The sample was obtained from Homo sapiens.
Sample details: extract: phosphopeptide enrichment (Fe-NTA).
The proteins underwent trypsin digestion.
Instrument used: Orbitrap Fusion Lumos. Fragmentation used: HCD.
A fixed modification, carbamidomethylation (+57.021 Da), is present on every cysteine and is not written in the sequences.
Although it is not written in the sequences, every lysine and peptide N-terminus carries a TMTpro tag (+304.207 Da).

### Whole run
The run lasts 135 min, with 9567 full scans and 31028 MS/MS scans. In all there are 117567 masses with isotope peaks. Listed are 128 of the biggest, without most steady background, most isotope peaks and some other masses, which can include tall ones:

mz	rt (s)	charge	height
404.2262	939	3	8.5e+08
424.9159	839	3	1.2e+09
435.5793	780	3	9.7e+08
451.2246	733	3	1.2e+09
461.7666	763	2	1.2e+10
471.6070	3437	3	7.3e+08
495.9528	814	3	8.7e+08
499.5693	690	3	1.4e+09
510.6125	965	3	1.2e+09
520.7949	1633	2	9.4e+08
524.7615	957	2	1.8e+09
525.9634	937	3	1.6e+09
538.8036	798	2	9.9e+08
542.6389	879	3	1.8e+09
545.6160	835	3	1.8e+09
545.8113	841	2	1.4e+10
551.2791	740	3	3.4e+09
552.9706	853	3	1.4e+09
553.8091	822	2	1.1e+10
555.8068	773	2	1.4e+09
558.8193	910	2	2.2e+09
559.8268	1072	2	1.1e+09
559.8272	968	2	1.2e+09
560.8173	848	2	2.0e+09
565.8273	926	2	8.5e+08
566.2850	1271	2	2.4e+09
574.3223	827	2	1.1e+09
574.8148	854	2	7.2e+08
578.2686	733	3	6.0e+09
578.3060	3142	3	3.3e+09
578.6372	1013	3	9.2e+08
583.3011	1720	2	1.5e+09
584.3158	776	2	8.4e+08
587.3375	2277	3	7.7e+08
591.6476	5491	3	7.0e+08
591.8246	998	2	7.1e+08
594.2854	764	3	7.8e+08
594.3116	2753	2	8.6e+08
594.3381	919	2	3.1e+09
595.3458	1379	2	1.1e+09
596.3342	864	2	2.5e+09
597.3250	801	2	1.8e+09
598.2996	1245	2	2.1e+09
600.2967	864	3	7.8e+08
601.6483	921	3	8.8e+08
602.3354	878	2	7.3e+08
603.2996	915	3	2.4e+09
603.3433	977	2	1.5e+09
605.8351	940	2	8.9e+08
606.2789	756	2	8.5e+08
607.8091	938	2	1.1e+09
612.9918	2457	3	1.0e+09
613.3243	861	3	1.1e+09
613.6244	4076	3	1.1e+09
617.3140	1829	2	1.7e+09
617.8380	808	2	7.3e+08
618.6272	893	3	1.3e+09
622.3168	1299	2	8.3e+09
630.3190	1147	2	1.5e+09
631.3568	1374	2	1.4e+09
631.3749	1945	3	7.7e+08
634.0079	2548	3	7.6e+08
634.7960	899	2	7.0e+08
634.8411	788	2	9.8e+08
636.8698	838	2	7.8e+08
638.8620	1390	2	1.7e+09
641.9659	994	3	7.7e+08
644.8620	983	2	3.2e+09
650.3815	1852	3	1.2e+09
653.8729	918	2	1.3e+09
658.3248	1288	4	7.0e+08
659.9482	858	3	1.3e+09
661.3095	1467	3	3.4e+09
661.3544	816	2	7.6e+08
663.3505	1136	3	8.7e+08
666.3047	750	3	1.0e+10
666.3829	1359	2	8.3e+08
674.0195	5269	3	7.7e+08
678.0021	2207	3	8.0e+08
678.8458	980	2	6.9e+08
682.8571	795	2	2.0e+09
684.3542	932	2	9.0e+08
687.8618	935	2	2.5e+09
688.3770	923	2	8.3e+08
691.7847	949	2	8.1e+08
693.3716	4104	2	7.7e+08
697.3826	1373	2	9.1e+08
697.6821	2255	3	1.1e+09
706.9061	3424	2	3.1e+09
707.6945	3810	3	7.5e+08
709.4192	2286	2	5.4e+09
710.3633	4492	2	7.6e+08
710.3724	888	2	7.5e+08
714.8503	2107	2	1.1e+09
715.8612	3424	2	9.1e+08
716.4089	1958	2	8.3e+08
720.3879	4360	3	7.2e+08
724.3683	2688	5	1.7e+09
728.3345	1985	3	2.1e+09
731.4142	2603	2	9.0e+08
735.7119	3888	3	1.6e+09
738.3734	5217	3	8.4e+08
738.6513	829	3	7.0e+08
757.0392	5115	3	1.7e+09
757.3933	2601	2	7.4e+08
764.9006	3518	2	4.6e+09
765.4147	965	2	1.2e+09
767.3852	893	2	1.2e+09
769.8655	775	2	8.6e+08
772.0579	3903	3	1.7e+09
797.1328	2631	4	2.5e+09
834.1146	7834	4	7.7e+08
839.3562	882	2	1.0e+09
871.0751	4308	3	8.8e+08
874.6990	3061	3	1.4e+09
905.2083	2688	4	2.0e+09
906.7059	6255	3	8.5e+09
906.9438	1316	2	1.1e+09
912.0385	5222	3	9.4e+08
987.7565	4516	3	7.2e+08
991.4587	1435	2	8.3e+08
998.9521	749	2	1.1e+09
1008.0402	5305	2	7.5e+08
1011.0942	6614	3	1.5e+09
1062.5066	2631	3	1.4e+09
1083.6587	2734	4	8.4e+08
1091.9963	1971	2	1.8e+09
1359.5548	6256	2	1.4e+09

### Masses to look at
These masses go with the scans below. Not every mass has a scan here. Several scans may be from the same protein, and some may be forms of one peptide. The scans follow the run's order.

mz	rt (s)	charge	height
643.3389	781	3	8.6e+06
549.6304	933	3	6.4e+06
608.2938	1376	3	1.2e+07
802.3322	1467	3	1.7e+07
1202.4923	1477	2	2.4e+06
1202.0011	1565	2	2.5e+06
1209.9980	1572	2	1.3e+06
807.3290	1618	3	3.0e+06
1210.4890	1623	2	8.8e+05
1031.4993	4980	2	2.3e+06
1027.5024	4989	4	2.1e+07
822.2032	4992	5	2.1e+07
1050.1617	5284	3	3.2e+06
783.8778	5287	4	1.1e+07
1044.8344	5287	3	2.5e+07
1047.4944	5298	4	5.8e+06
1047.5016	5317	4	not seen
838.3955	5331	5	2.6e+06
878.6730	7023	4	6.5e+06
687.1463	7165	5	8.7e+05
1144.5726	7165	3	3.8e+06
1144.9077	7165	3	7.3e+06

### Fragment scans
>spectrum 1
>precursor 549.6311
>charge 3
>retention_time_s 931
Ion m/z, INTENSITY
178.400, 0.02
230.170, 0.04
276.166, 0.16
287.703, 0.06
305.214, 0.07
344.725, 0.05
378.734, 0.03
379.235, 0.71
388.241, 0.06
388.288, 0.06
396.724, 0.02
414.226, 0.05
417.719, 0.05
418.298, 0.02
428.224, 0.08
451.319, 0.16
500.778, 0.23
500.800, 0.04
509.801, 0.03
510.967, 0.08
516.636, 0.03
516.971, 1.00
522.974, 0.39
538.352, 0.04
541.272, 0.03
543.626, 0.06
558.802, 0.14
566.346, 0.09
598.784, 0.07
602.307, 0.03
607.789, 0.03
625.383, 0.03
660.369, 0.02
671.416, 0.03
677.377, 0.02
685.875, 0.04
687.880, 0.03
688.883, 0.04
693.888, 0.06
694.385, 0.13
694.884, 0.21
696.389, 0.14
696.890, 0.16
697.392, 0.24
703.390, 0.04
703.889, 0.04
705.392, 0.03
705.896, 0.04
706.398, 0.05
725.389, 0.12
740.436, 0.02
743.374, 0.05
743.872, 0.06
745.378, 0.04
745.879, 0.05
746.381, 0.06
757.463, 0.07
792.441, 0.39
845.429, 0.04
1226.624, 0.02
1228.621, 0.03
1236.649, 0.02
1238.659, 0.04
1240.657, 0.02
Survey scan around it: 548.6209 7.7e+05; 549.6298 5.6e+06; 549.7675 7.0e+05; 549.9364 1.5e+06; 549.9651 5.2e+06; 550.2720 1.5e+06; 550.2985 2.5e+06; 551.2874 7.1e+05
Fragment assignments:
  451.319 y1 +K
  566.346 y2 +D
  792.441 y4 +PE
  396.724 y4^2
  418.298 b1 +L
  287.703 b2^2 +R
  344.725 b3^2 +N
  428.224 b4^2 +S[Phospho]
  541.272 b6^2 +PE
  598.784 b7^2 +D
  677.377 y3-H2O
  671.416 b3-NH3
  757.463 b4-H3PO4
  379.235 b4-H3PO4^2
  516.971 p-H3PO4^3
  543.626 p-H2O^3
  305.214 cleaved tag
Ranking:
1. LRNS[Phospho]PEDK (0.99)
Protein: Eukaryotic translation initiation factor 4E-binding protein 1 (EIF4EBP1, Q13541)

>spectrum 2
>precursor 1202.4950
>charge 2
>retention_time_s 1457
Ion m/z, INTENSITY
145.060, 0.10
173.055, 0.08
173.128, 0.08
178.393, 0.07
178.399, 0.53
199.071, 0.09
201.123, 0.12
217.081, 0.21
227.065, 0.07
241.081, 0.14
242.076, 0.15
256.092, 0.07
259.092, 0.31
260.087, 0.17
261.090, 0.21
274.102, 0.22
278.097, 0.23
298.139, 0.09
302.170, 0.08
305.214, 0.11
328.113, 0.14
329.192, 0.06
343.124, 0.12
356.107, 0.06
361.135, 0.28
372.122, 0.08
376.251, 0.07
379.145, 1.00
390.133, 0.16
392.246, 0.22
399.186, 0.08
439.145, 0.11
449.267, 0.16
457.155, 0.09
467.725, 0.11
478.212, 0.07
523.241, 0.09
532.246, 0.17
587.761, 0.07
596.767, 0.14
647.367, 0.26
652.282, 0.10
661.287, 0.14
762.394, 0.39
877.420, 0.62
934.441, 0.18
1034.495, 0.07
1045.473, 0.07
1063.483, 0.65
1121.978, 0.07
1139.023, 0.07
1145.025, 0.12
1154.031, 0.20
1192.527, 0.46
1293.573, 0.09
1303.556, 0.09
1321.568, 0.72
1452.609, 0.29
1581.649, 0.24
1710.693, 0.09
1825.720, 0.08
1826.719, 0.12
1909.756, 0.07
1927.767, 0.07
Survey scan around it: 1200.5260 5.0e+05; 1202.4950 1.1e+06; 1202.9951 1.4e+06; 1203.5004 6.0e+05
Fragment assignments:
  278.097 y3 +N[Deamidated]GS
  379.145 y4 +T
  478.212 y5 +V
  392.246 b1 +S
  449.267 b2 +G
  647.367 b4 +PT
  762.394 b5 +D
  877.420 b6 +D
  934.441 b7 +G
  1063.483 b8 +E
  1192.527 b9 +E
  1321.568 b10 +E
  1452.609 b11 +M
  1581.649 b12 +E
  1710.693 b13 +E
  1825.720 b14 +D
  145.060 y2-H2O
  260.087 y3-H2O
  361.135 y4-H2O
  1045.473 b8-H2O
  1303.556 b10-H2O
  1293.573 a10
  173.055 int DG
  173.128 int TV-CO
  199.071 int TD-H2O
  201.123 int TV
  217.081 int TD
  241.081 int EE-H2O
  256.092 int TN[Deamidated]G-H2O
  259.092 int EE
  261.090 int EM
  274.102 int TN[Deamidated]G
  302.170 int TVT
  372.122 int EEM-H2O
  390.133 int EEM
  305.214 cleaved tag
  1826.719 b14+i
Ranking:
1. SGPTDDGEEEMEEDTVTN[Deamidated]GS (0.98)
Protein: U2 small nuclear ribonucleoprotein A' (SNRPA1, P09661)

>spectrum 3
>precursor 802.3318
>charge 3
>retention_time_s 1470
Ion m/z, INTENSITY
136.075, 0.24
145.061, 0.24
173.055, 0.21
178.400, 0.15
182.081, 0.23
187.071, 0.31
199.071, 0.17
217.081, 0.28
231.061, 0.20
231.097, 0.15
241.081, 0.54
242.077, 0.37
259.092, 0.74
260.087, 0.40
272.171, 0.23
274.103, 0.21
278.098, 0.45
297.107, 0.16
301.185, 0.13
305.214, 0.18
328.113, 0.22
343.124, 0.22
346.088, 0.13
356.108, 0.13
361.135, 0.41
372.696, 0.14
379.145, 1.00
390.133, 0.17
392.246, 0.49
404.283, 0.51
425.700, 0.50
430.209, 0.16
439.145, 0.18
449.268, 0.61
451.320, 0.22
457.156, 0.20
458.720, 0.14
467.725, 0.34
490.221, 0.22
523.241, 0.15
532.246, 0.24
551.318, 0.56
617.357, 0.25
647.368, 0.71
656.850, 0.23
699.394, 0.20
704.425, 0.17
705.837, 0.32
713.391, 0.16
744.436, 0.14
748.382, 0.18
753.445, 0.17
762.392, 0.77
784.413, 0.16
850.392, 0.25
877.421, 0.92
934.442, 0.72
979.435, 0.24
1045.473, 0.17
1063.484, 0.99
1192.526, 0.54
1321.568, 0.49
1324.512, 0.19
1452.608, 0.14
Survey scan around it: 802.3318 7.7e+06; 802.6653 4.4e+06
Fragment assignments:
  278.098 y3 +N[Deamidated]GS
  379.145 y4 +T
  392.246 b1 +S
  449.268 b2 +G
  647.368 b4 +PT
  762.392 b5 +D
  877.421 b6 +D
  934.442 b7 +G
  1063.484 b8 +E
  1192.526 b9 +E
  1321.568 b10 +E
  1452.608 b11 +M
  145.061 y2-H2O
  260.087 y3-H2O
  361.135 y4-H2O
  1045.473 b8-H2O
  173.055 int DG
  187.071 int GE
  199.071 int TD-H2O
  217.081 int TD
  231.061 int DD
  231.097 int EE-CO
  241.081 int EE-H2O
  259.092 int EE
  274.103 int TN[Deamidated]G
  390.133 int EEM
  305.214 cleaved tag
Ranking:
1. SGPTDDGEEEMEEDTVTN[Deamidated]GS as its M+1 isotope (0.90)
Protein: U2 small nuclear ribonucleoprotein A' (SNRPA1, P09661)

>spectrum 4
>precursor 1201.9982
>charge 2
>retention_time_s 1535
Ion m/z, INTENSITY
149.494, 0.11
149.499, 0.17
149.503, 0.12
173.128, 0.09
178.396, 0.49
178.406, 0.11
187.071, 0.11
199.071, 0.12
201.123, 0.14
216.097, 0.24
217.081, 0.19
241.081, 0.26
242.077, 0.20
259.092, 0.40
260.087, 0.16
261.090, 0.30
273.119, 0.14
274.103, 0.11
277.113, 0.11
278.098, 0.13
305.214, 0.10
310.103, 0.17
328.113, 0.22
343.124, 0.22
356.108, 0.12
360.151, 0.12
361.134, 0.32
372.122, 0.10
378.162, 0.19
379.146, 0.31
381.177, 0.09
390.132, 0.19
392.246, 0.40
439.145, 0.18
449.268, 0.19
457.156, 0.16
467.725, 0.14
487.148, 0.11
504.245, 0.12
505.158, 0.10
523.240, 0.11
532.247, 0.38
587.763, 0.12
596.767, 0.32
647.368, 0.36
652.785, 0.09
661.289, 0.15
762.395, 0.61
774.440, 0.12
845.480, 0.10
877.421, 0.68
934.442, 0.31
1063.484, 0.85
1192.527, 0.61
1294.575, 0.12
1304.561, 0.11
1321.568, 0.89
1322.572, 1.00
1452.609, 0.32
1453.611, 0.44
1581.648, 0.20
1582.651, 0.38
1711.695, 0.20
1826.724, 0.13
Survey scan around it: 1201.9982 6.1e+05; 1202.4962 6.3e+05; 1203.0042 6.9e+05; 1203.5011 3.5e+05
Relative to scan 2, this peptide measures about 0.99 Da lighter. Recurring here: scan 2's b5, b6, b7, b8, b9, b10, b11 and b12. Shifted by that mass: that scan's y4 to 378.162.
Fragment assignments:
  277.113 y3 +NGS
  378.162 y4 +T
  392.246 b1 +S
  449.268 b2 +G
  647.368 b4 +PT
  762.395 b5 +D
  877.421 b6 +D
  934.442 b7 +G
  1063.484 b8 +E
  1192.527 b9 +E
  1321.568 b10 +E
  1452.609 b11 +M
  1581.648 b12 +E
  260.087 y3-NH3
  360.151 y4-H2O
  361.134 y4-NH3
  273.119 int TNG
  372.122 int EEM-H2O
  390.132 int EEM
  505.158 int MEED
  305.214 cleaved tag
  1322.572 b10+i
  1453.611 b11+i
  1582.651 b12+i
Ranking:
1. SGPTDDGEEEMEEDTVTNGS (0.99)
Protein: U2 small nuclear ribonucleoprotein A' (SNRPA1, P09661)

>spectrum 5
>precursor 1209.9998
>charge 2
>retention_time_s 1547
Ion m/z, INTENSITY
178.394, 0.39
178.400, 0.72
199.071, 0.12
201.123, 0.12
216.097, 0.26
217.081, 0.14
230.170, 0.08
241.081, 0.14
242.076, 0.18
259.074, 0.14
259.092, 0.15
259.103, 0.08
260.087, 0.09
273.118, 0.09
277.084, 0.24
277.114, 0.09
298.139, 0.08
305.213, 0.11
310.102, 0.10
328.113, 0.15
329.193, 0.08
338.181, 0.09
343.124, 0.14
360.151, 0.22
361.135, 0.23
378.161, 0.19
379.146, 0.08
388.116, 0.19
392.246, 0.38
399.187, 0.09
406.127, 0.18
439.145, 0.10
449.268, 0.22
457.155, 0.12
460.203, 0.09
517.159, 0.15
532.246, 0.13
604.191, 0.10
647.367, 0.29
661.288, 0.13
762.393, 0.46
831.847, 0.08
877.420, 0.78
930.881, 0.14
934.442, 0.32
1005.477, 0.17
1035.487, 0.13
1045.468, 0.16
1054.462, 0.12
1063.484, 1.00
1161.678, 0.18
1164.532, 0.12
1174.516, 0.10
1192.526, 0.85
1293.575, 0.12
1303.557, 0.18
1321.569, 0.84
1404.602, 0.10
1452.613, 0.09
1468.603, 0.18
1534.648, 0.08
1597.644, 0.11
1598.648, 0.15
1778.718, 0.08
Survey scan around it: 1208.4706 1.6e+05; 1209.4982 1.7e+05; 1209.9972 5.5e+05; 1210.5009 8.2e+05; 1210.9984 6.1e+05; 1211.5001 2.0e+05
Against scan 4, this peptide measures about 16.00 Da heavier. Shared peaks include scan 4's b5, b6, b7, b8, b9, b10, y3 and y4. Moved by the same mass: that scan's b11 to 1468.603, b12 to 1597.644.
Fragment assignments:
  277.114 y3 +NGS
  378.161 y4 +T
  392.246 b1 +S
  449.268 b2 +G
  647.367 b4 +PT
  762.393 b5 +D
  877.420 b6 +D
  934.442 b7 +G
  1063.484 b8 +E
  1192.526 b9 +E
  1321.569 b10 +E
  1468.603 b11 +M[Oxidation]
  1597.644 b12 +E
  259.103 y3-H2O
  260.087 y3-NH3
  360.151 y4-H2O
  361.135 y4-NH3
  460.203 y5-NH3
  1045.468 b8-H2O
  1174.516 b9-H2O
  1303.557 b10-H2O
  1404.602 b11-CH4SO
  1035.487 a8
  1164.532 a9
  1293.575 a10
  199.071 int TD-H2O
  201.123 int TV
  216.097 int TN
  217.081 int TD
  241.081 int EE-H2O
  259.074 int EM[Oxidation]-H2O
  259.092 int EE
  273.118 int TNG
  277.084 int EM[Oxidation]
  388.116 int EEM[Oxidation]-H2O
  406.127 int EEM[Oxidation]
  305.213 cleaved tag
  1598.648 b12+i
Ranking:
1. SGPTDDGEEEM[Oxidation]EEDTVTNGS (0.99)
Protein: U2 small nuclear ribonucleoprotein A' (SNRPA1, P09661)

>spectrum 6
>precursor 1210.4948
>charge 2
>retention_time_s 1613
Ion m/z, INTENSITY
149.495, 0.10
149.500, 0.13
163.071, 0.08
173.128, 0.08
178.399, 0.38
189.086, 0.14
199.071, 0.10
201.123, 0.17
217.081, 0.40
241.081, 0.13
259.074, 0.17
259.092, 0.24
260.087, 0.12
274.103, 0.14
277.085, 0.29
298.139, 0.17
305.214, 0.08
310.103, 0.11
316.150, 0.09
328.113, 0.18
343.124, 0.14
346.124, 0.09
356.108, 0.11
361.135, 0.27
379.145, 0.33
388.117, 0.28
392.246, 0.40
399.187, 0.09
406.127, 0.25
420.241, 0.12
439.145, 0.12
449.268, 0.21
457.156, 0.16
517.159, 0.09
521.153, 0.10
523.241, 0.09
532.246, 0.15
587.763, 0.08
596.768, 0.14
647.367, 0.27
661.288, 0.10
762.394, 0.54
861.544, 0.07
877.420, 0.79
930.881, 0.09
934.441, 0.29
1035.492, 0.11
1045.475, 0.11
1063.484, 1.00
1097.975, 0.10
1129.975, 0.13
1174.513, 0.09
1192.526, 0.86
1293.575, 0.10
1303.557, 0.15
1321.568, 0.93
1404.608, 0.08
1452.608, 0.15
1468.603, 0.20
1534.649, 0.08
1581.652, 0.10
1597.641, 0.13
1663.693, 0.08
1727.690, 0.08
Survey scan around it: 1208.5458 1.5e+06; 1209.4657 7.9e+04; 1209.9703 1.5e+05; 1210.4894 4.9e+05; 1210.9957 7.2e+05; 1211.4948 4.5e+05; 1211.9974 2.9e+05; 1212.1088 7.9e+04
Against scan 5, this peptide measures about 0.99 Da heavier. Recurring here: that scan's b5, b6, b7, b8, b9, b10, b11 and b12. Moved by the same mass: scan 5's y4 to 379.145.
Fragment assignments:
  163.071 y2 +GS
  379.145 y4 +TN[Deamidated]
  392.246 b1 +S
  449.268 b2 +G
  647.367 b4 +PT
  762.394 b5 +D
  877.420 b6 +D
  934.441 b7 +G
  1063.484 b8 +E
  1192.526 b9 +E
  1321.568 b10 +E
  1468.603 b11 +M[Oxidation]
  1597.641 b12 +E
  260.087 y3-H2O
  361.135 y4-H2O
  1045.475 b8-H2O
  1174.513 b9-H2O
  1303.557 b10-H2O
  1404.608 b11-CH4SO
  1035.492 a8
  1293.575 a10
  173.128 int TV-CO
  189.086 int TD-CO
  199.071 int TD-H2O
  201.123 int TV
  217.081 int TD
  241.081 int EE-H2O
  259.074 int EM[Oxidation]-H2O
  259.092 int EE
  274.103 int TN[Deamidated]G
  277.085 int EM[Oxidation]
  298.139 int DTV-H2O
  316.150 int DTV
  328.113 int EDT-H2O
  346.124 int EDT
  388.117 int EEM[Oxidation]-H2O
  406.127 int EEM[Oxidation]
  521.153 int M[Oxidation]EED
  305.214 cleaved tag
Ranking:
1. SGPTDDGEEEM[Oxidation]EEDTVTN[Deamidated]GS (0.95)
Protein: U2 small nuclear ribonucleoprotein A' (SNRPA1, P09661)

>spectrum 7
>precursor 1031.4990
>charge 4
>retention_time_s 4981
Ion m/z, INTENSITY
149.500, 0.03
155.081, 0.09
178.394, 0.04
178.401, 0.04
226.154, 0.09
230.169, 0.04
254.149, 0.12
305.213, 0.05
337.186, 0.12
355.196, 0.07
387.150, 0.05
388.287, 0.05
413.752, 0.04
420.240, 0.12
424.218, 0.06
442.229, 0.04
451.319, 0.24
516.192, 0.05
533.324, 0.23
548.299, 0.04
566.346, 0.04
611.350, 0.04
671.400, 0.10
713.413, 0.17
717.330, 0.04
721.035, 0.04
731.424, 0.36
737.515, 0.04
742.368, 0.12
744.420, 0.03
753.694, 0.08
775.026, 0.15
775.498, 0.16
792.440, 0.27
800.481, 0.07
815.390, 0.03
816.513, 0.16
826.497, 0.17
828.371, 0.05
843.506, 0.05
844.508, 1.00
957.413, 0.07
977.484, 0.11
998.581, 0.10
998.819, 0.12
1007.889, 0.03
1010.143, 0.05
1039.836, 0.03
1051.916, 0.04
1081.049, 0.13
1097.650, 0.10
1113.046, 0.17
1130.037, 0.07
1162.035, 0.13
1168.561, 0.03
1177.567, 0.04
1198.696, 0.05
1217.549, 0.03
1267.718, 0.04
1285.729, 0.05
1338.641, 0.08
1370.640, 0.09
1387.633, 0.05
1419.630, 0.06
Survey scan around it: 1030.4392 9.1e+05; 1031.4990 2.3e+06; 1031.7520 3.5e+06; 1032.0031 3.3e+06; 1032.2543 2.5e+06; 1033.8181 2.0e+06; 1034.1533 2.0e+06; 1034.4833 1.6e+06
Compared with scan 1, the neutral mass is about 2476.10 Da heavier. The peaks in common include that scan's y1, y2 and y4.
Fragment assignments:
  451.319 y1 +K
  566.346 y2 +D
  792.440 y4 +PE
  1162.035 y17^2
  775.026 y17^3
  1419.630 y22^2
  420.240 b1 +D
  533.324 b2 +L
  731.424 b4 +PT
  844.508 b5 +I
  998.581 b7 +PG
  1097.650 b8 +V
  1198.696 b9 +T
  1285.729 b10 +S
  1113.046 y17-H3PO4^2
  1130.037 y17-CH4SO^2
  1177.567 y18-H3PO4^2
  1217.549 y18-H2O^2
  1370.640 y22-H3PO4^2
  1387.633 y22-CH4SO^2
  713.413 b4-H2O
  826.497 b5-H2O
  1267.718 b10-H2O
  816.513 a5
  155.081 int PG
  254.149 int PGV
  355.196 int PGVT
  387.150 int PSSD
  442.229 int PGVTS
  516.192 int PSSDE
  305.213 cleaved tag
Ranking:
1. DLPTIPGVTSPSSDEPPM[Oxidation]EASQSHLRNS[Phospho]PEDK (0.65)
2. DLPTIPGVTSPSSDEPPM[Oxidation]EASQS[Phospho]HLRNSPEDK (0.15)
3. DLPTIPGVTSPSSDEPPM[Oxidation]EAS[Phospho]QSHLRNSPEDK (0.10)
Protein: Eukaryotic translation initiation factor 4E-binding protein 1 (EIF4EBP1, Q13541)

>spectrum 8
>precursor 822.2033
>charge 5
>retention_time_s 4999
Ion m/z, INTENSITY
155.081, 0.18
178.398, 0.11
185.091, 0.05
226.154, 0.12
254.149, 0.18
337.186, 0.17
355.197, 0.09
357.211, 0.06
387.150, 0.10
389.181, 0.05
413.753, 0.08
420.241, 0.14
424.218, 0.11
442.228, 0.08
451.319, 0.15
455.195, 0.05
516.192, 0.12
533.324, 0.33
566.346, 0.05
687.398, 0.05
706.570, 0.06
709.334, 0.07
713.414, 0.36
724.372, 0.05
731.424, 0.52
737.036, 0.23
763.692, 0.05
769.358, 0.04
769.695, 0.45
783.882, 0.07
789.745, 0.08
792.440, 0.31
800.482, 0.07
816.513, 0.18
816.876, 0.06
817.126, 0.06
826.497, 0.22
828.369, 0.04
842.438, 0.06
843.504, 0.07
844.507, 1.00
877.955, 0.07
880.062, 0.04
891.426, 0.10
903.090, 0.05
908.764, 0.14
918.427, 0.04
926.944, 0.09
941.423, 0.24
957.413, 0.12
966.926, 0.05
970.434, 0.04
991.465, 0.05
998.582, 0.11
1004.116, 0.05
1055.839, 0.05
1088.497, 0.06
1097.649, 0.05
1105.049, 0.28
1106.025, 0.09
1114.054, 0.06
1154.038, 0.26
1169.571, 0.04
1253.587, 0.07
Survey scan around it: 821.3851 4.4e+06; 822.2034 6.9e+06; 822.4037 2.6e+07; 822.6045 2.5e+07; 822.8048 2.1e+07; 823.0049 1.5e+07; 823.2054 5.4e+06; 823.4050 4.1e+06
Compared with scan 1, the neutral mass is about 2460.11 Da heavier. Shared peaks include that scan's y1, y2 and y4.
Fragment assignments:
  451.319 y1 +K
  566.346 y2 +D
  792.440 y4 +PE
  783.882 y10^2
  891.426 y12^2 +SQ
  926.944 y13^2 +A
  991.465 y14^2 +E
  1154.038 y17^2 +PPM
  769.695 y17^3
  880.062 y20^3 +SDE
  941.423 y22^3 +PS
  970.434 y23^3 +S
  1004.116 y24^3 +T
  1088.497 y27^3 +PGV
  420.241 b1 +D
  533.324 b2 +L
  731.424 b4 +PT
  844.507 b5 +I
  998.582 b7 +PG
  1097.649 b8 +V
  842.438 y12-H3PO4^2
  877.955 y13-H3PO4^2
  918.427 y13-NH3^2
  1105.049 y17-H3PO4^2
  1169.571 y18-H3PO4^2
  713.414 b4-H2O
  826.497 b5-H2O
  816.513 a5
  155.081 int PG
  185.091 int SP
  254.149 int PGV
  355.197 int PGVT
  387.150 int PSSD
  442.228 int PGVTS
  455.195 int EPPM
  516.192 int PSSDE
Ranking:
1. DLPTIPGVTSPSSDEPPMEASQSHLRNS[Phospho]PEDK (0.85)
2. DLPTIPGVTSPSSDEPPMEASQS[Phospho]HLRNSPEDK (0.15)
Protein: Eukaryotic translation initiation factor 4E-binding protein 1 (EIF4EBP1, Q13541)

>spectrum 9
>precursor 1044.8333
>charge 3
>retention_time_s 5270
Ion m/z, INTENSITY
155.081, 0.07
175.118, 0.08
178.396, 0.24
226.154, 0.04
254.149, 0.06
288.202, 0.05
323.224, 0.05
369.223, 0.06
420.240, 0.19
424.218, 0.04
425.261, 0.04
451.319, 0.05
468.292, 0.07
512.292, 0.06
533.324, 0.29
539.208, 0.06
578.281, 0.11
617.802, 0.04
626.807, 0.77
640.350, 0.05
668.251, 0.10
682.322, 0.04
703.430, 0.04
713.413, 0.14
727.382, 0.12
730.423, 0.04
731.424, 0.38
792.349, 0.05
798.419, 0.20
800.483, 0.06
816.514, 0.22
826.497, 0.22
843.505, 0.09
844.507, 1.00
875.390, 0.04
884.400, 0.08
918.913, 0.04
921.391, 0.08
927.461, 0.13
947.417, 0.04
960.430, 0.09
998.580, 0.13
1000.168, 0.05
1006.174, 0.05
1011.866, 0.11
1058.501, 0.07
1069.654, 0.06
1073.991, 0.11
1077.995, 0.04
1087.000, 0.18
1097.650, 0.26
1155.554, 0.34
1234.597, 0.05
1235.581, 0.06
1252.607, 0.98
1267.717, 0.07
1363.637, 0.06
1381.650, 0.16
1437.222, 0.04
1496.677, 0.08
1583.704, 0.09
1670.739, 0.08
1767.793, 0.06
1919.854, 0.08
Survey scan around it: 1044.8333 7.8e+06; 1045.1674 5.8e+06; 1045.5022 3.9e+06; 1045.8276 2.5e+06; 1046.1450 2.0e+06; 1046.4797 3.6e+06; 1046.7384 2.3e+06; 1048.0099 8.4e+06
Compared with scan 8, this peptide measures about 974.50 Da lighter. Recurring here: scan 8's b1, b2, b4, b5, b7 and b8.
Fragment assignments:
  175.118 y1 +R
  288.202 y2 +L
  425.261 y3 +H
  512.292 y4 +S
  640.350 y5 +Q
  727.382 y6 +S
  798.419 y7 +A
  927.461 y8 +E
  1058.501 y9 +M
  1155.554 y10 +P
  578.281 y10^2
  1252.607 y11 +P
  626.807 y11^2
  1381.650 y12 +E
  1496.677 y13 +D
  1583.704 y14 +S
  792.349 y14^2
  1670.739 y15 +S
  1767.793 y16 +P
  884.400 y16^2
  420.240 b1 +D
  533.324 b2 +L
  731.424 b4 +PT
  844.507 b5 +I
  998.580 b7 +PG
  1097.650 b8 +V
  1234.597 y11-H2O
  1235.581 y11-NH3
  617.802 y11-H2O^2
  1363.637 y12-H2O
  682.322 y12-H2O^2
  875.390 y16-H2O^2
  918.913 y17-H3PO4^2
  713.413 b4-H2O
  826.497 b5-H2O
  1267.717 b10-H3PO4
  703.430 a4
  816.514 a5
  1069.654 a8
  155.081 int PG
  254.149 int PGV
Ranking:
1. DLPTIPGVTS[Phospho]PSSDEPPMEASQSHLR (0.98)
Protein: Eukaryotic translation initiation factor 4E-binding protein 1 (EIF4EBP1, Q13541)

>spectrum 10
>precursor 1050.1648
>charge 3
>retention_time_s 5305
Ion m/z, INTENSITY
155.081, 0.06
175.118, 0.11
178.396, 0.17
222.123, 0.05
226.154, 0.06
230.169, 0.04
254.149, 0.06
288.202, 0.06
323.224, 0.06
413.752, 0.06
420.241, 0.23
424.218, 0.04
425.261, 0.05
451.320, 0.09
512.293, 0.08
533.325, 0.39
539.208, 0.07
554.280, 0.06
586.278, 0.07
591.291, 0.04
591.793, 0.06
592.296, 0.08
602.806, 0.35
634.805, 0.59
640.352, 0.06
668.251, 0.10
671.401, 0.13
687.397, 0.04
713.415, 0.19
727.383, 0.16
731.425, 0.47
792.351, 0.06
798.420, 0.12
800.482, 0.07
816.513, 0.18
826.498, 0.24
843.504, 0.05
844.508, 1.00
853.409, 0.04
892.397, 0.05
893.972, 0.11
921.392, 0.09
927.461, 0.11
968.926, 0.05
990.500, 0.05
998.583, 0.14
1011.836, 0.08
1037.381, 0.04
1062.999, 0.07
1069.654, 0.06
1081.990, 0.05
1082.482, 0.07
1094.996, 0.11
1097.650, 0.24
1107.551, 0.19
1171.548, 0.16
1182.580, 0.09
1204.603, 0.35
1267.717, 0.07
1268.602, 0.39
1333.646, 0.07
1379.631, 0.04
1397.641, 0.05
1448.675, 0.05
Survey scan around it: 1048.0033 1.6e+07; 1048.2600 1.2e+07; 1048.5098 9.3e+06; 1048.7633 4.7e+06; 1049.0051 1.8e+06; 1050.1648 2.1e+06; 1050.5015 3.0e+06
Compared with scan 9, this peptide measures about 15.99 Da heavier. Shared peaks include scan 9's y1, y2, y3, y4, y5, y6, y7 and y8. Shifted by that mass, divided by the ion's charge: that scan's y10 to 1171.548, y10^2 to 586.278, y11 to 1268.602, y11^2 to 634.805, y12 to 1397.641.
Fragment assignments:
  175.118 y1 +R
  288.202 y2 +L
  425.261 y3 +H
  512.293 y4 +S
  640.352 y5 +Q
  727.383 y6 +S
  798.420 y7 +A
  927.461 y8 +E
  1171.548 y10 +PM[Oxidation]
  586.278 y10^2
  1268.602 y11 +P
  634.805 y11^2
  1397.641 y12 +E
  892.397 y16^2
  420.241 b1 +D
  533.325 b2 +L
  731.425 b4 +PT
  844.508 b5 +I
  998.583 b7 +PG
  1097.650 b8 +V
  1107.551 y10-CH4SO
  554.280 y10-CH4SO^2
  1204.603 y11-CH4SO
  602.806 y11-CH4SO^2
  1333.646 y12-CH4SO
  1379.631 y12-H2O
  1448.675 y13-CH4SO
  713.415 b4-H2O
  826.498 b5-H2O
  1267.717 b10-H3PO4
  816.513 a5
  1069.654 a8
  155.081 int PG
  254.149 int PGV
Ranking:
1. DLPTIPGVTS[Phospho]PSSDEPPM[Oxidation]EASQSHLR (0.85)
2. DLPTIPGVT[Phospho]SPSSDEPPM[Oxidation]EASQSHLR (0.10)
Protein: Eukaryotic translation initiation factor 4E-binding protein 1 (EIF4EBP1, Q13541)

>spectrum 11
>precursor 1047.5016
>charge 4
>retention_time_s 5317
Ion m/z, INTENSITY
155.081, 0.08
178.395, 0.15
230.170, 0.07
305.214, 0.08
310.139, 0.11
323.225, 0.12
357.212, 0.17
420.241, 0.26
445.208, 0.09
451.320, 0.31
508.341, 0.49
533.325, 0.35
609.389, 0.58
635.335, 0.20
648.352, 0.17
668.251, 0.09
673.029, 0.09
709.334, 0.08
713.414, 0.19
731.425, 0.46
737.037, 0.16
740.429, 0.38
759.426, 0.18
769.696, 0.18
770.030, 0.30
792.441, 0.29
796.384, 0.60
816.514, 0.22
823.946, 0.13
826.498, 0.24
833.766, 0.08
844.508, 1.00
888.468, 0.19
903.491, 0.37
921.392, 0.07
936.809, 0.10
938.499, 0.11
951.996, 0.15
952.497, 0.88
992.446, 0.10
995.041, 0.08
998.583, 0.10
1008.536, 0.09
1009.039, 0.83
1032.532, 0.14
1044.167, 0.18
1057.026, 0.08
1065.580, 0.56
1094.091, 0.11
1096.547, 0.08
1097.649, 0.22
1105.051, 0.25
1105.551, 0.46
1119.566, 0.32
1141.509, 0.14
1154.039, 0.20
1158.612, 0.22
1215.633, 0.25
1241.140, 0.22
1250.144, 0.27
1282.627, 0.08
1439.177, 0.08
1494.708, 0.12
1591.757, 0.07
Fragment assignments:
  451.320 y1 +K
  792.441 y4 +PED
  1154.039 y17^2
  769.696 y17^3
  420.241 b1 +D
  533.325 b2 +L
  731.425 b4 +PT
  844.508 b5 +I
  998.583 b7 +PG
  1097.649 b8 +V
  1105.051 y17-H3PO4^2
  713.414 b4-H2O
  826.498 b5-H2O
  816.514 a5
  305.214 cleaved tag
  770.030 y17^3+i
  1105.551 y17-H3PO4^2+i
Ranking:
1. DLPTIPGVTS[Phospho]PSSDEPPMEASQSHLRNS[Phospho]PEDK (0.40)
2. DLPTIPGVTS[Phospho]PSSDEPPMEASQS[Phospho]HLRNSPEDK (0.10)
3. DLPTIPGVTS[Phospho]PSSDEPPMEAS[Phospho]QSHLRNSPEDK (0.10)
4. DLPTIPGVTSPSS[Phospho]DEPPMEASQSHLRNS[Phospho]PEDK (0.05)
Protein: Eukaryotic translation initiation factor 4E-binding protein 1 (EIF4EBP1, Q13541), if the peptide is right

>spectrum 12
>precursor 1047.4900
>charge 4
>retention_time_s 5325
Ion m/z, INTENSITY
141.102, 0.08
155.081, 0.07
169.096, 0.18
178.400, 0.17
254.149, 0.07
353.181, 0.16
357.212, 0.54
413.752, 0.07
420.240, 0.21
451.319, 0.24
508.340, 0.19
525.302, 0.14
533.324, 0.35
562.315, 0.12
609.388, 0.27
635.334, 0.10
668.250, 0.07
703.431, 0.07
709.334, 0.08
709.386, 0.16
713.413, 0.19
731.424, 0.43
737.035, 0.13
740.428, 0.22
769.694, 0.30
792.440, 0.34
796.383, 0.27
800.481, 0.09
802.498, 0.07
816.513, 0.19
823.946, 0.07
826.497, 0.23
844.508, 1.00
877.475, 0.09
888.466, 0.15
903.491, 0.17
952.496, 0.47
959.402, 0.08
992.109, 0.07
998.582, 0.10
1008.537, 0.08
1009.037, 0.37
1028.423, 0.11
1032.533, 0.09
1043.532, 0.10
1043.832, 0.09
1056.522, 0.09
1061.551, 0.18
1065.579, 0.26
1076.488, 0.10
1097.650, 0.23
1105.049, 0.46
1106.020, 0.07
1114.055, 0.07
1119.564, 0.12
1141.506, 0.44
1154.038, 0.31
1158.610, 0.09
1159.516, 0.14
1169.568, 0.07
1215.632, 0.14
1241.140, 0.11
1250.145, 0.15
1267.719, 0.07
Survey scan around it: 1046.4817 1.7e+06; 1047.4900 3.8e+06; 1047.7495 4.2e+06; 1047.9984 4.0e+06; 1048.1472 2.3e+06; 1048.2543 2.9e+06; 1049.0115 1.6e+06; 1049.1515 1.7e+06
Fragment assignments:
  451.319 y1 +K
  792.440 y4 +PED
  1154.038 y17^2
  769.694 y17^3
  420.240 b1 +D
  533.324 b2 +L
  731.424 b4 +PT
  844.508 b5 +I
  998.582 b7 +PG
  1097.650 b8 +V
  1056.522 y16-H3PO4^2
  1105.049 y17-H3PO4^2
  1169.568 y18-H3PO4^2
  713.413 b4-H2O
  826.497 b5-H2O
  1267.719 b10-H3PO4
  703.431 a4
  816.513 a5
  254.149 int PGV
Ranking:
1. DLPTIPGVTS[Phospho]PSSDEPPMEASQSHLRNS[Phospho]PEDK (0.45)
2. DLPTIPGVTS[Phospho]PSSDEPPMEASQS[Phospho]HLRNSPEDK (0.10)
3. DLPTIPGVTS[Phospho]PSSDEPPMEAS[Phospho]QSHLRNSPEDK (0.05)
4. DLPTIPGVTSPSS[Phospho]DEPPMEASQSHLRNS[Phospho]PEDK (0.05)
Protein: Eukaryotic translation initiation factor 4E-binding protein 1 (EIF4EBP1, Q13541), if the peptide is right

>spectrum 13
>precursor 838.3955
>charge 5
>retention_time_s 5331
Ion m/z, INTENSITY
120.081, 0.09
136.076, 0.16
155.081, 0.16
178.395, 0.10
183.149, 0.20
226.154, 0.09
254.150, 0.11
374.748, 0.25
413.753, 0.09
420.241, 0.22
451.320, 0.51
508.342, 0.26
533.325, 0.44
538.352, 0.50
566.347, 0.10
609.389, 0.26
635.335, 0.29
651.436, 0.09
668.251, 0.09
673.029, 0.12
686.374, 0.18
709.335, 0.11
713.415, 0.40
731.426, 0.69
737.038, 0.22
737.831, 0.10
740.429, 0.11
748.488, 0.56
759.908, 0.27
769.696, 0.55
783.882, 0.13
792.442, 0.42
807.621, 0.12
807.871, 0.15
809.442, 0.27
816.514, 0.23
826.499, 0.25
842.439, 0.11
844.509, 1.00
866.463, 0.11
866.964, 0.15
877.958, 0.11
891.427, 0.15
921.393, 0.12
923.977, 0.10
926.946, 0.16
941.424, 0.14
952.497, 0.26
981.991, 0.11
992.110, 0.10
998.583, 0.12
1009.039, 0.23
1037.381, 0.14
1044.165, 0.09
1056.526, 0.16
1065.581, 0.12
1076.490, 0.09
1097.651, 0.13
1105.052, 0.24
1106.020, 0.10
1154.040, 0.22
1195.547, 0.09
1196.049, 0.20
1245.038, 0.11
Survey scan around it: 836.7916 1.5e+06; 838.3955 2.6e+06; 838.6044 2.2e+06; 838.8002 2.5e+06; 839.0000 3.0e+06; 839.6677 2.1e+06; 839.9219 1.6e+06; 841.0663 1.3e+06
Fragment assignments:
  451.320 y1 +K
  566.347 y2 +D
  792.442 y4 +PE
  783.882 y10^2
  891.427 y12^2 +SQ
  926.946 y13^2 +A
  1154.040 y17^2
  769.696 y17^3
  941.424 y22^3
  420.241 b1 +D
  533.325 b2 +L
  731.426 b4 +PT
  844.509 b5 +I
  998.583 b7 +PG
  1097.651 b8 +V
  842.439 y12-H3PO4^2
  877.958 y13-H3PO4^2
  1056.526 y16-H3PO4^2
  1105.052 y17-H3PO4^2
  713.415 b4-H2O
  826.499 b5-H2O
  816.514 a5
  155.081 int PG
  254.150 int PGV
Ranking:
1. DLPTIPGVTS[Phospho]PSSDEPPMEASQSHLRNS[Phospho]PEDK as its M+1 isotope (0.55)
2. DLPTIPGVTSPSS[Phospho]DEPPMEASQSHLRNS[Phospho]PEDK as its M+1 isotope (0.10)
3. DLPTIPGVTSPS[Phospho]SDEPPMEASQSHLRNS[Phospho]PEDK as its M+1 isotope (0.10)
4. DLPTIPGVTS[Phospho]PSSDEPPMEASQS[Phospho]HLRNSPEDK as its M+1 isotope (0.05)
Protein: Eukaryotic translation initiation factor 4E-binding protein 1 (EIF4EBP1, Q13541), if the peptide is right

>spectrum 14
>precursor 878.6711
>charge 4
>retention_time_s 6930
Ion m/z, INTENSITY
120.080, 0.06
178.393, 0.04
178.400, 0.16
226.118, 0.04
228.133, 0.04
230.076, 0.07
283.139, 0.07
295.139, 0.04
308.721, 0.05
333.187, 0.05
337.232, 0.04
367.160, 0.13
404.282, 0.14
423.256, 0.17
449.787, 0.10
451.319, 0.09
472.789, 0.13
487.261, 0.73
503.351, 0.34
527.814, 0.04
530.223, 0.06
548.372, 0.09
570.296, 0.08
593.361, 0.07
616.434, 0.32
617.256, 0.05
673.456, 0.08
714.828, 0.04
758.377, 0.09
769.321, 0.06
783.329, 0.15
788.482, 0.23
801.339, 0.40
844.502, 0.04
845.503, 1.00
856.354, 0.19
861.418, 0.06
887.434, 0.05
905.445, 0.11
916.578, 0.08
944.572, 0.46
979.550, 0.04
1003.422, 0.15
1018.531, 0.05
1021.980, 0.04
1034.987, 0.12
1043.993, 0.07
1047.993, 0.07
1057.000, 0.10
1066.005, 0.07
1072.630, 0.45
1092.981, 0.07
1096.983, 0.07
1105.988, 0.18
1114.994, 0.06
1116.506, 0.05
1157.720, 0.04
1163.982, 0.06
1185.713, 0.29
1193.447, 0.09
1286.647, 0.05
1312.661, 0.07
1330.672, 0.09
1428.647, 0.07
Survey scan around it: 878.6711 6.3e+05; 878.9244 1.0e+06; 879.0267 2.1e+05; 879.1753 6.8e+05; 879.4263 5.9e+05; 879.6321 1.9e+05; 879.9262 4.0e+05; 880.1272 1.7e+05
Fragment assignments:
  333.187 y3 +GTR
  487.261 y5 +PG
  769.321 y7 +TT[Phospho]
  856.354 y8 +S
  1003.422 y9 +F
  1116.506 y10 +L
  1428.647 y14
  714.828 y14^2
  1163.982 y22^2
  404.282 b1 +V
  503.351 b2 +V
  616.434 b3 +L
  673.456 b4 +G
  788.482 b5 +D
  845.503 b6 +G
  944.572 b7 +V
  1072.630 b8 +Q
  1185.713 b9 +L
  570.296 y6-H3PO4
  758.377 y8-H3PO4
  905.445 y9-H3PO4
  1018.531 y10-H3PO4
  1330.672 y14-H3PO4
  1114.994 y22-H3PO4^2
  916.578 a7
  1157.720 a9
  228.133 int VQ
  230.076 int GDG
  367.160 int PPGD
  530.223 int PPGDY
  617.256 int PPGDYS
  120.080 imm. F
Ranking:
1. VVLGDGVQLPPGDYSTT[Phospho]PGGTLFSTT[Phospho]PGGTR (0.55)
2. VVLGDGVQLPPGDYS[Phospho]TTPGGTLFSTT[Phospho]PGGTR (0.25)
3. VVLGDGVQLPPGDYST[Phospho]TPGGTLFSTT[Phospho]PGGTR (0.10)
Protein: Eukaryotic translation initiation factor 4E-binding protein 1 (EIF4EBP1, Q13541)

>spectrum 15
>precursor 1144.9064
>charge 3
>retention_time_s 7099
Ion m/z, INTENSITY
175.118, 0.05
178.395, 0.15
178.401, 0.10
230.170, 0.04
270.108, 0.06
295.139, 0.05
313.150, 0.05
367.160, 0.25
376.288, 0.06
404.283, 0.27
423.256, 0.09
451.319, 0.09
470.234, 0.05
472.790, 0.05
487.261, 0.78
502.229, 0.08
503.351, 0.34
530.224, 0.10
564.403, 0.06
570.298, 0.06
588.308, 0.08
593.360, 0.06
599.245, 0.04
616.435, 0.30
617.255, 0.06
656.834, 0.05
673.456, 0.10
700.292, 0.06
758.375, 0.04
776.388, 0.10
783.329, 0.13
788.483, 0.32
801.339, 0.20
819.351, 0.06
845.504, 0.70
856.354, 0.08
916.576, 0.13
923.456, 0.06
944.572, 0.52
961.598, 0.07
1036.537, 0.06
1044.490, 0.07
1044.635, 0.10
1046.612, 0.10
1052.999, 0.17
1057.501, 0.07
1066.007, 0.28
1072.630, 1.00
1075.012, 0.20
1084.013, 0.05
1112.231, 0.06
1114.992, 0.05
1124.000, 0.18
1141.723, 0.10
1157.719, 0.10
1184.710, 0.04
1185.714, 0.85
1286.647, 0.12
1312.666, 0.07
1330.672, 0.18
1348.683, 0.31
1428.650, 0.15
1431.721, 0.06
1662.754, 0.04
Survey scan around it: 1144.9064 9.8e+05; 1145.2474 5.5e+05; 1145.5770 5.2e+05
Fragment assignments:
  175.118 y1 +R
  487.261 y5
  588.308 y6 +T
  776.388 y8 +ST
  923.456 y9 +F
  1036.537 y10 +L
  1348.683 y14
  1124.000 y22^2
  404.283 b1 +V
  503.351 b2 +V
  616.435 b3 +L
  673.456 b4 +G
  788.483 b5 +D
  845.504 b6 +G
  944.572 b7 +V
  1072.630 b8 +Q
  1185.714 b9 +L
  470.234 y5-NH3
  570.298 y6-H2O
  758.375 y8-H2O
  1330.672 y14-H2O
  1431.721 y15-H3PO4
  1075.012 y22-H3PO4^2
  1114.992 y22-H2O^2
  376.288 a1
  916.576 a7
  1044.635 a8
  1157.719 a9
  270.108 int PGD
  313.150 int PGGT
  367.160 int PPGD
  530.224 int PPGDY
  617.255 int PPGDYS
Ranking:
1. VVLGDGVQLPPGDYSTT[Phospho]PGGTLFSTTPGGTR as its M+1 isotope (0.50)
2. VVLGDGVQLPPGDYSTTPGGT[Phospho]LFSTTPGGTR as its M+1 isotope (0.40)
3. VVLGDGVQLPPGDYS[Phospho]TTPGGTLFSTTPGGTR as its M+1 isotope (0.05)
Protein: Eukaryotic translation initiation factor 4E-binding protein 1 (EIF4EBP1, Q13541)

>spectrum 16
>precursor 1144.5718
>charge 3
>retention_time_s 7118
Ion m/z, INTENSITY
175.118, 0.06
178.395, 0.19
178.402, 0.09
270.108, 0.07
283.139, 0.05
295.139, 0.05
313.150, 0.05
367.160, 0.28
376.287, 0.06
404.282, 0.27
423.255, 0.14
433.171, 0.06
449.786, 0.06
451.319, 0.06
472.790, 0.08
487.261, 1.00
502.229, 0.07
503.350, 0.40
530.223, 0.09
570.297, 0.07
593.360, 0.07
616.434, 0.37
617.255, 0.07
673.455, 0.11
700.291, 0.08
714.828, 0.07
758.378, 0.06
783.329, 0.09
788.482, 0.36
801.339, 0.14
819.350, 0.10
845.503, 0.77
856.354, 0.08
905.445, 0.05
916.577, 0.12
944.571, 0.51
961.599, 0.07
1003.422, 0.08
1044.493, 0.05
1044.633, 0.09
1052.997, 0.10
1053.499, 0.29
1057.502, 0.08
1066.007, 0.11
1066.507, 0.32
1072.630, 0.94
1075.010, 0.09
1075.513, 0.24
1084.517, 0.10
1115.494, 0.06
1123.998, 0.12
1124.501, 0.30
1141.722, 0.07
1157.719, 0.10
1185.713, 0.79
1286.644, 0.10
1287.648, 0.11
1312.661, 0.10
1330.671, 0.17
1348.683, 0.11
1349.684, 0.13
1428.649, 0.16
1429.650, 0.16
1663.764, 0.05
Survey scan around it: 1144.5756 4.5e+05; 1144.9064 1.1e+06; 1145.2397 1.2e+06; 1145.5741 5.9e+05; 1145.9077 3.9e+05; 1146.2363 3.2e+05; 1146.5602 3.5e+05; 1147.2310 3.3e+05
Fragment assignments:
  175.118 y1 +R
  487.261 y5
  856.354 y8 +STT[Phospho]
  1003.422 y9 +F
  1428.649 y14
  714.828 y14^2
  1123.998 y22^2
  404.282 b1 +V
  503.350 b2 +V
  616.434 b3 +L
  673.455 b4 +G
  788.482 b5 +D
  845.503 b6 +G
  944.571 b7 +V
  1072.630 b8 +Q
  1185.713 b9 +L
  570.297 y6-H3PO4
  758.378 y8-H3PO4
  905.445 y9-H3PO4
  1330.671 y14-H3PO4
  1075.010 y22-H3PO4^2
  1115.494 y22-NH3^2
  376.287 a1
  916.577 a7
  1044.633 a8
  1157.719 a9
  270.108 int PGD
  313.150 int TPGG
  367.160 int PPGD
  433.171 int PGDY
  530.223 int PPGDY
  617.255 int PPGDYS
  1124.501 y22^2+i
  1429.650 y14+i
Ranking:
1. VVLGDGVQLPPGDYSTTPGGTLFSTT[Phospho]PGGTR (0.95)
Protein: Eukaryotic translation initiation factor 4E-binding protein 1 (EIF4EBP1, Q13541)

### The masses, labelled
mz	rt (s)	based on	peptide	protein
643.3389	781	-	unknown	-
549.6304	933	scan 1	LRNS[Phospho]PEDK	EIF4EBP1
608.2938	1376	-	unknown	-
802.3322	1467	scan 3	SGPTDDGEEEMEEDTVTN[Deamidated]GS as its M+1 isotope	SNRPA1
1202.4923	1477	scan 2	SGPTDDGEEEMEEDTVTN[Deamidated]GS	SNRPA1
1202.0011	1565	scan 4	SGPTDDGEEEMEEDTVTNGS	SNRPA1
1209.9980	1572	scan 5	SGPTDDGEEEM[Oxidation]EEDTVTNGS	SNRPA1
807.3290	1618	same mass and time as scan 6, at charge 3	SGPTDDGEEEM[Oxidation]EEDTVTN[Deamidated]GS	SNRPA1
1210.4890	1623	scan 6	SGPTDDGEEEM[Oxidation]EEDTVTN[Deamidated]GS	SNRPA1
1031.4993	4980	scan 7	DLPTIPGVTSPSSDEPPM[Oxidation]EASQSHLRNS[Phospho]PEDK (site uncertain)	EIF4EBP1
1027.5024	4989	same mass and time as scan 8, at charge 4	DLPTIPGVTSPSSDEPPMEASQSHLRNS[Phospho]PEDK (site uncertain)	EIF4EBP1
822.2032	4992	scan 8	DLPTIPGVTSPSSDEPPMEASQSHLRNS[Phospho]PEDK (site uncertain)	EIF4EBP1
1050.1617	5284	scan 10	DLPTIPGVTS[Phospho]PSSDEPPM[Oxidation]EASQSHLR (site uncertain)	EIF4EBP1
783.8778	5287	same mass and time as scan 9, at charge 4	DLPTIPGVTS[Phospho]PSSDEPPMEASQSHLR	EIF4EBP1
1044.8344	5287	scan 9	DLPTIPGVTS[Phospho]PSSDEPPMEASQSHLR	EIF4EBP1
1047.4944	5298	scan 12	DLPTIPGVTS[Phospho]PSSDEPPMEASQSHLRNS[Phospho]PEDK (only a guess)	EIF4EBP1, if the peptide is right
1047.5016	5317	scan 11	DLPTIPGVTS[Phospho]PSSDEPPMEASQSHLRNS[Phospho]PEDK (only a guess)	EIF4EBP1, if the peptide is right
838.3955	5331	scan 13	DLPTIPGVTS[Phospho]PSSDEPPMEASQSHLRNS[Phospho]PEDK as its M+1 isotope (uncertain)	EIF4EBP1, if the peptide is right
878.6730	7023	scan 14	VVLGDGVQLPPGDYSTT[Phospho]PGGTLFSTT[Phospho]PGGTR (site uncertain)	EIF4EBP1
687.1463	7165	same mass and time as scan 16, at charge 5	VVLGDGVQLPPGDYSTTPGGTLFSTT[Phospho]PGGTR	EIF4EBP1
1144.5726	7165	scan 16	VVLGDGVQLPPGDYSTTPGGTLFSTT[Phospho]PGGTR	EIF4EBP1
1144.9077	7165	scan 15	VVLGDGVQLPPGDYSTT[Phospho]PGGTLFSTTPGGTR as its M+1 isotope (site uncertain)	EIF4EBP1

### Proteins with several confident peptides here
- Scans 1, 7, 8, 9, 10, 14, 15 and 16: 4 peptides of Eukaryotic translation initiation factor 4E-binding protein 1 (EIF4EBP1, Q13541). These scans cover residues 21-51 and 74-105 of its 118 residues. Scans 11, 12 and 13 may belong here too.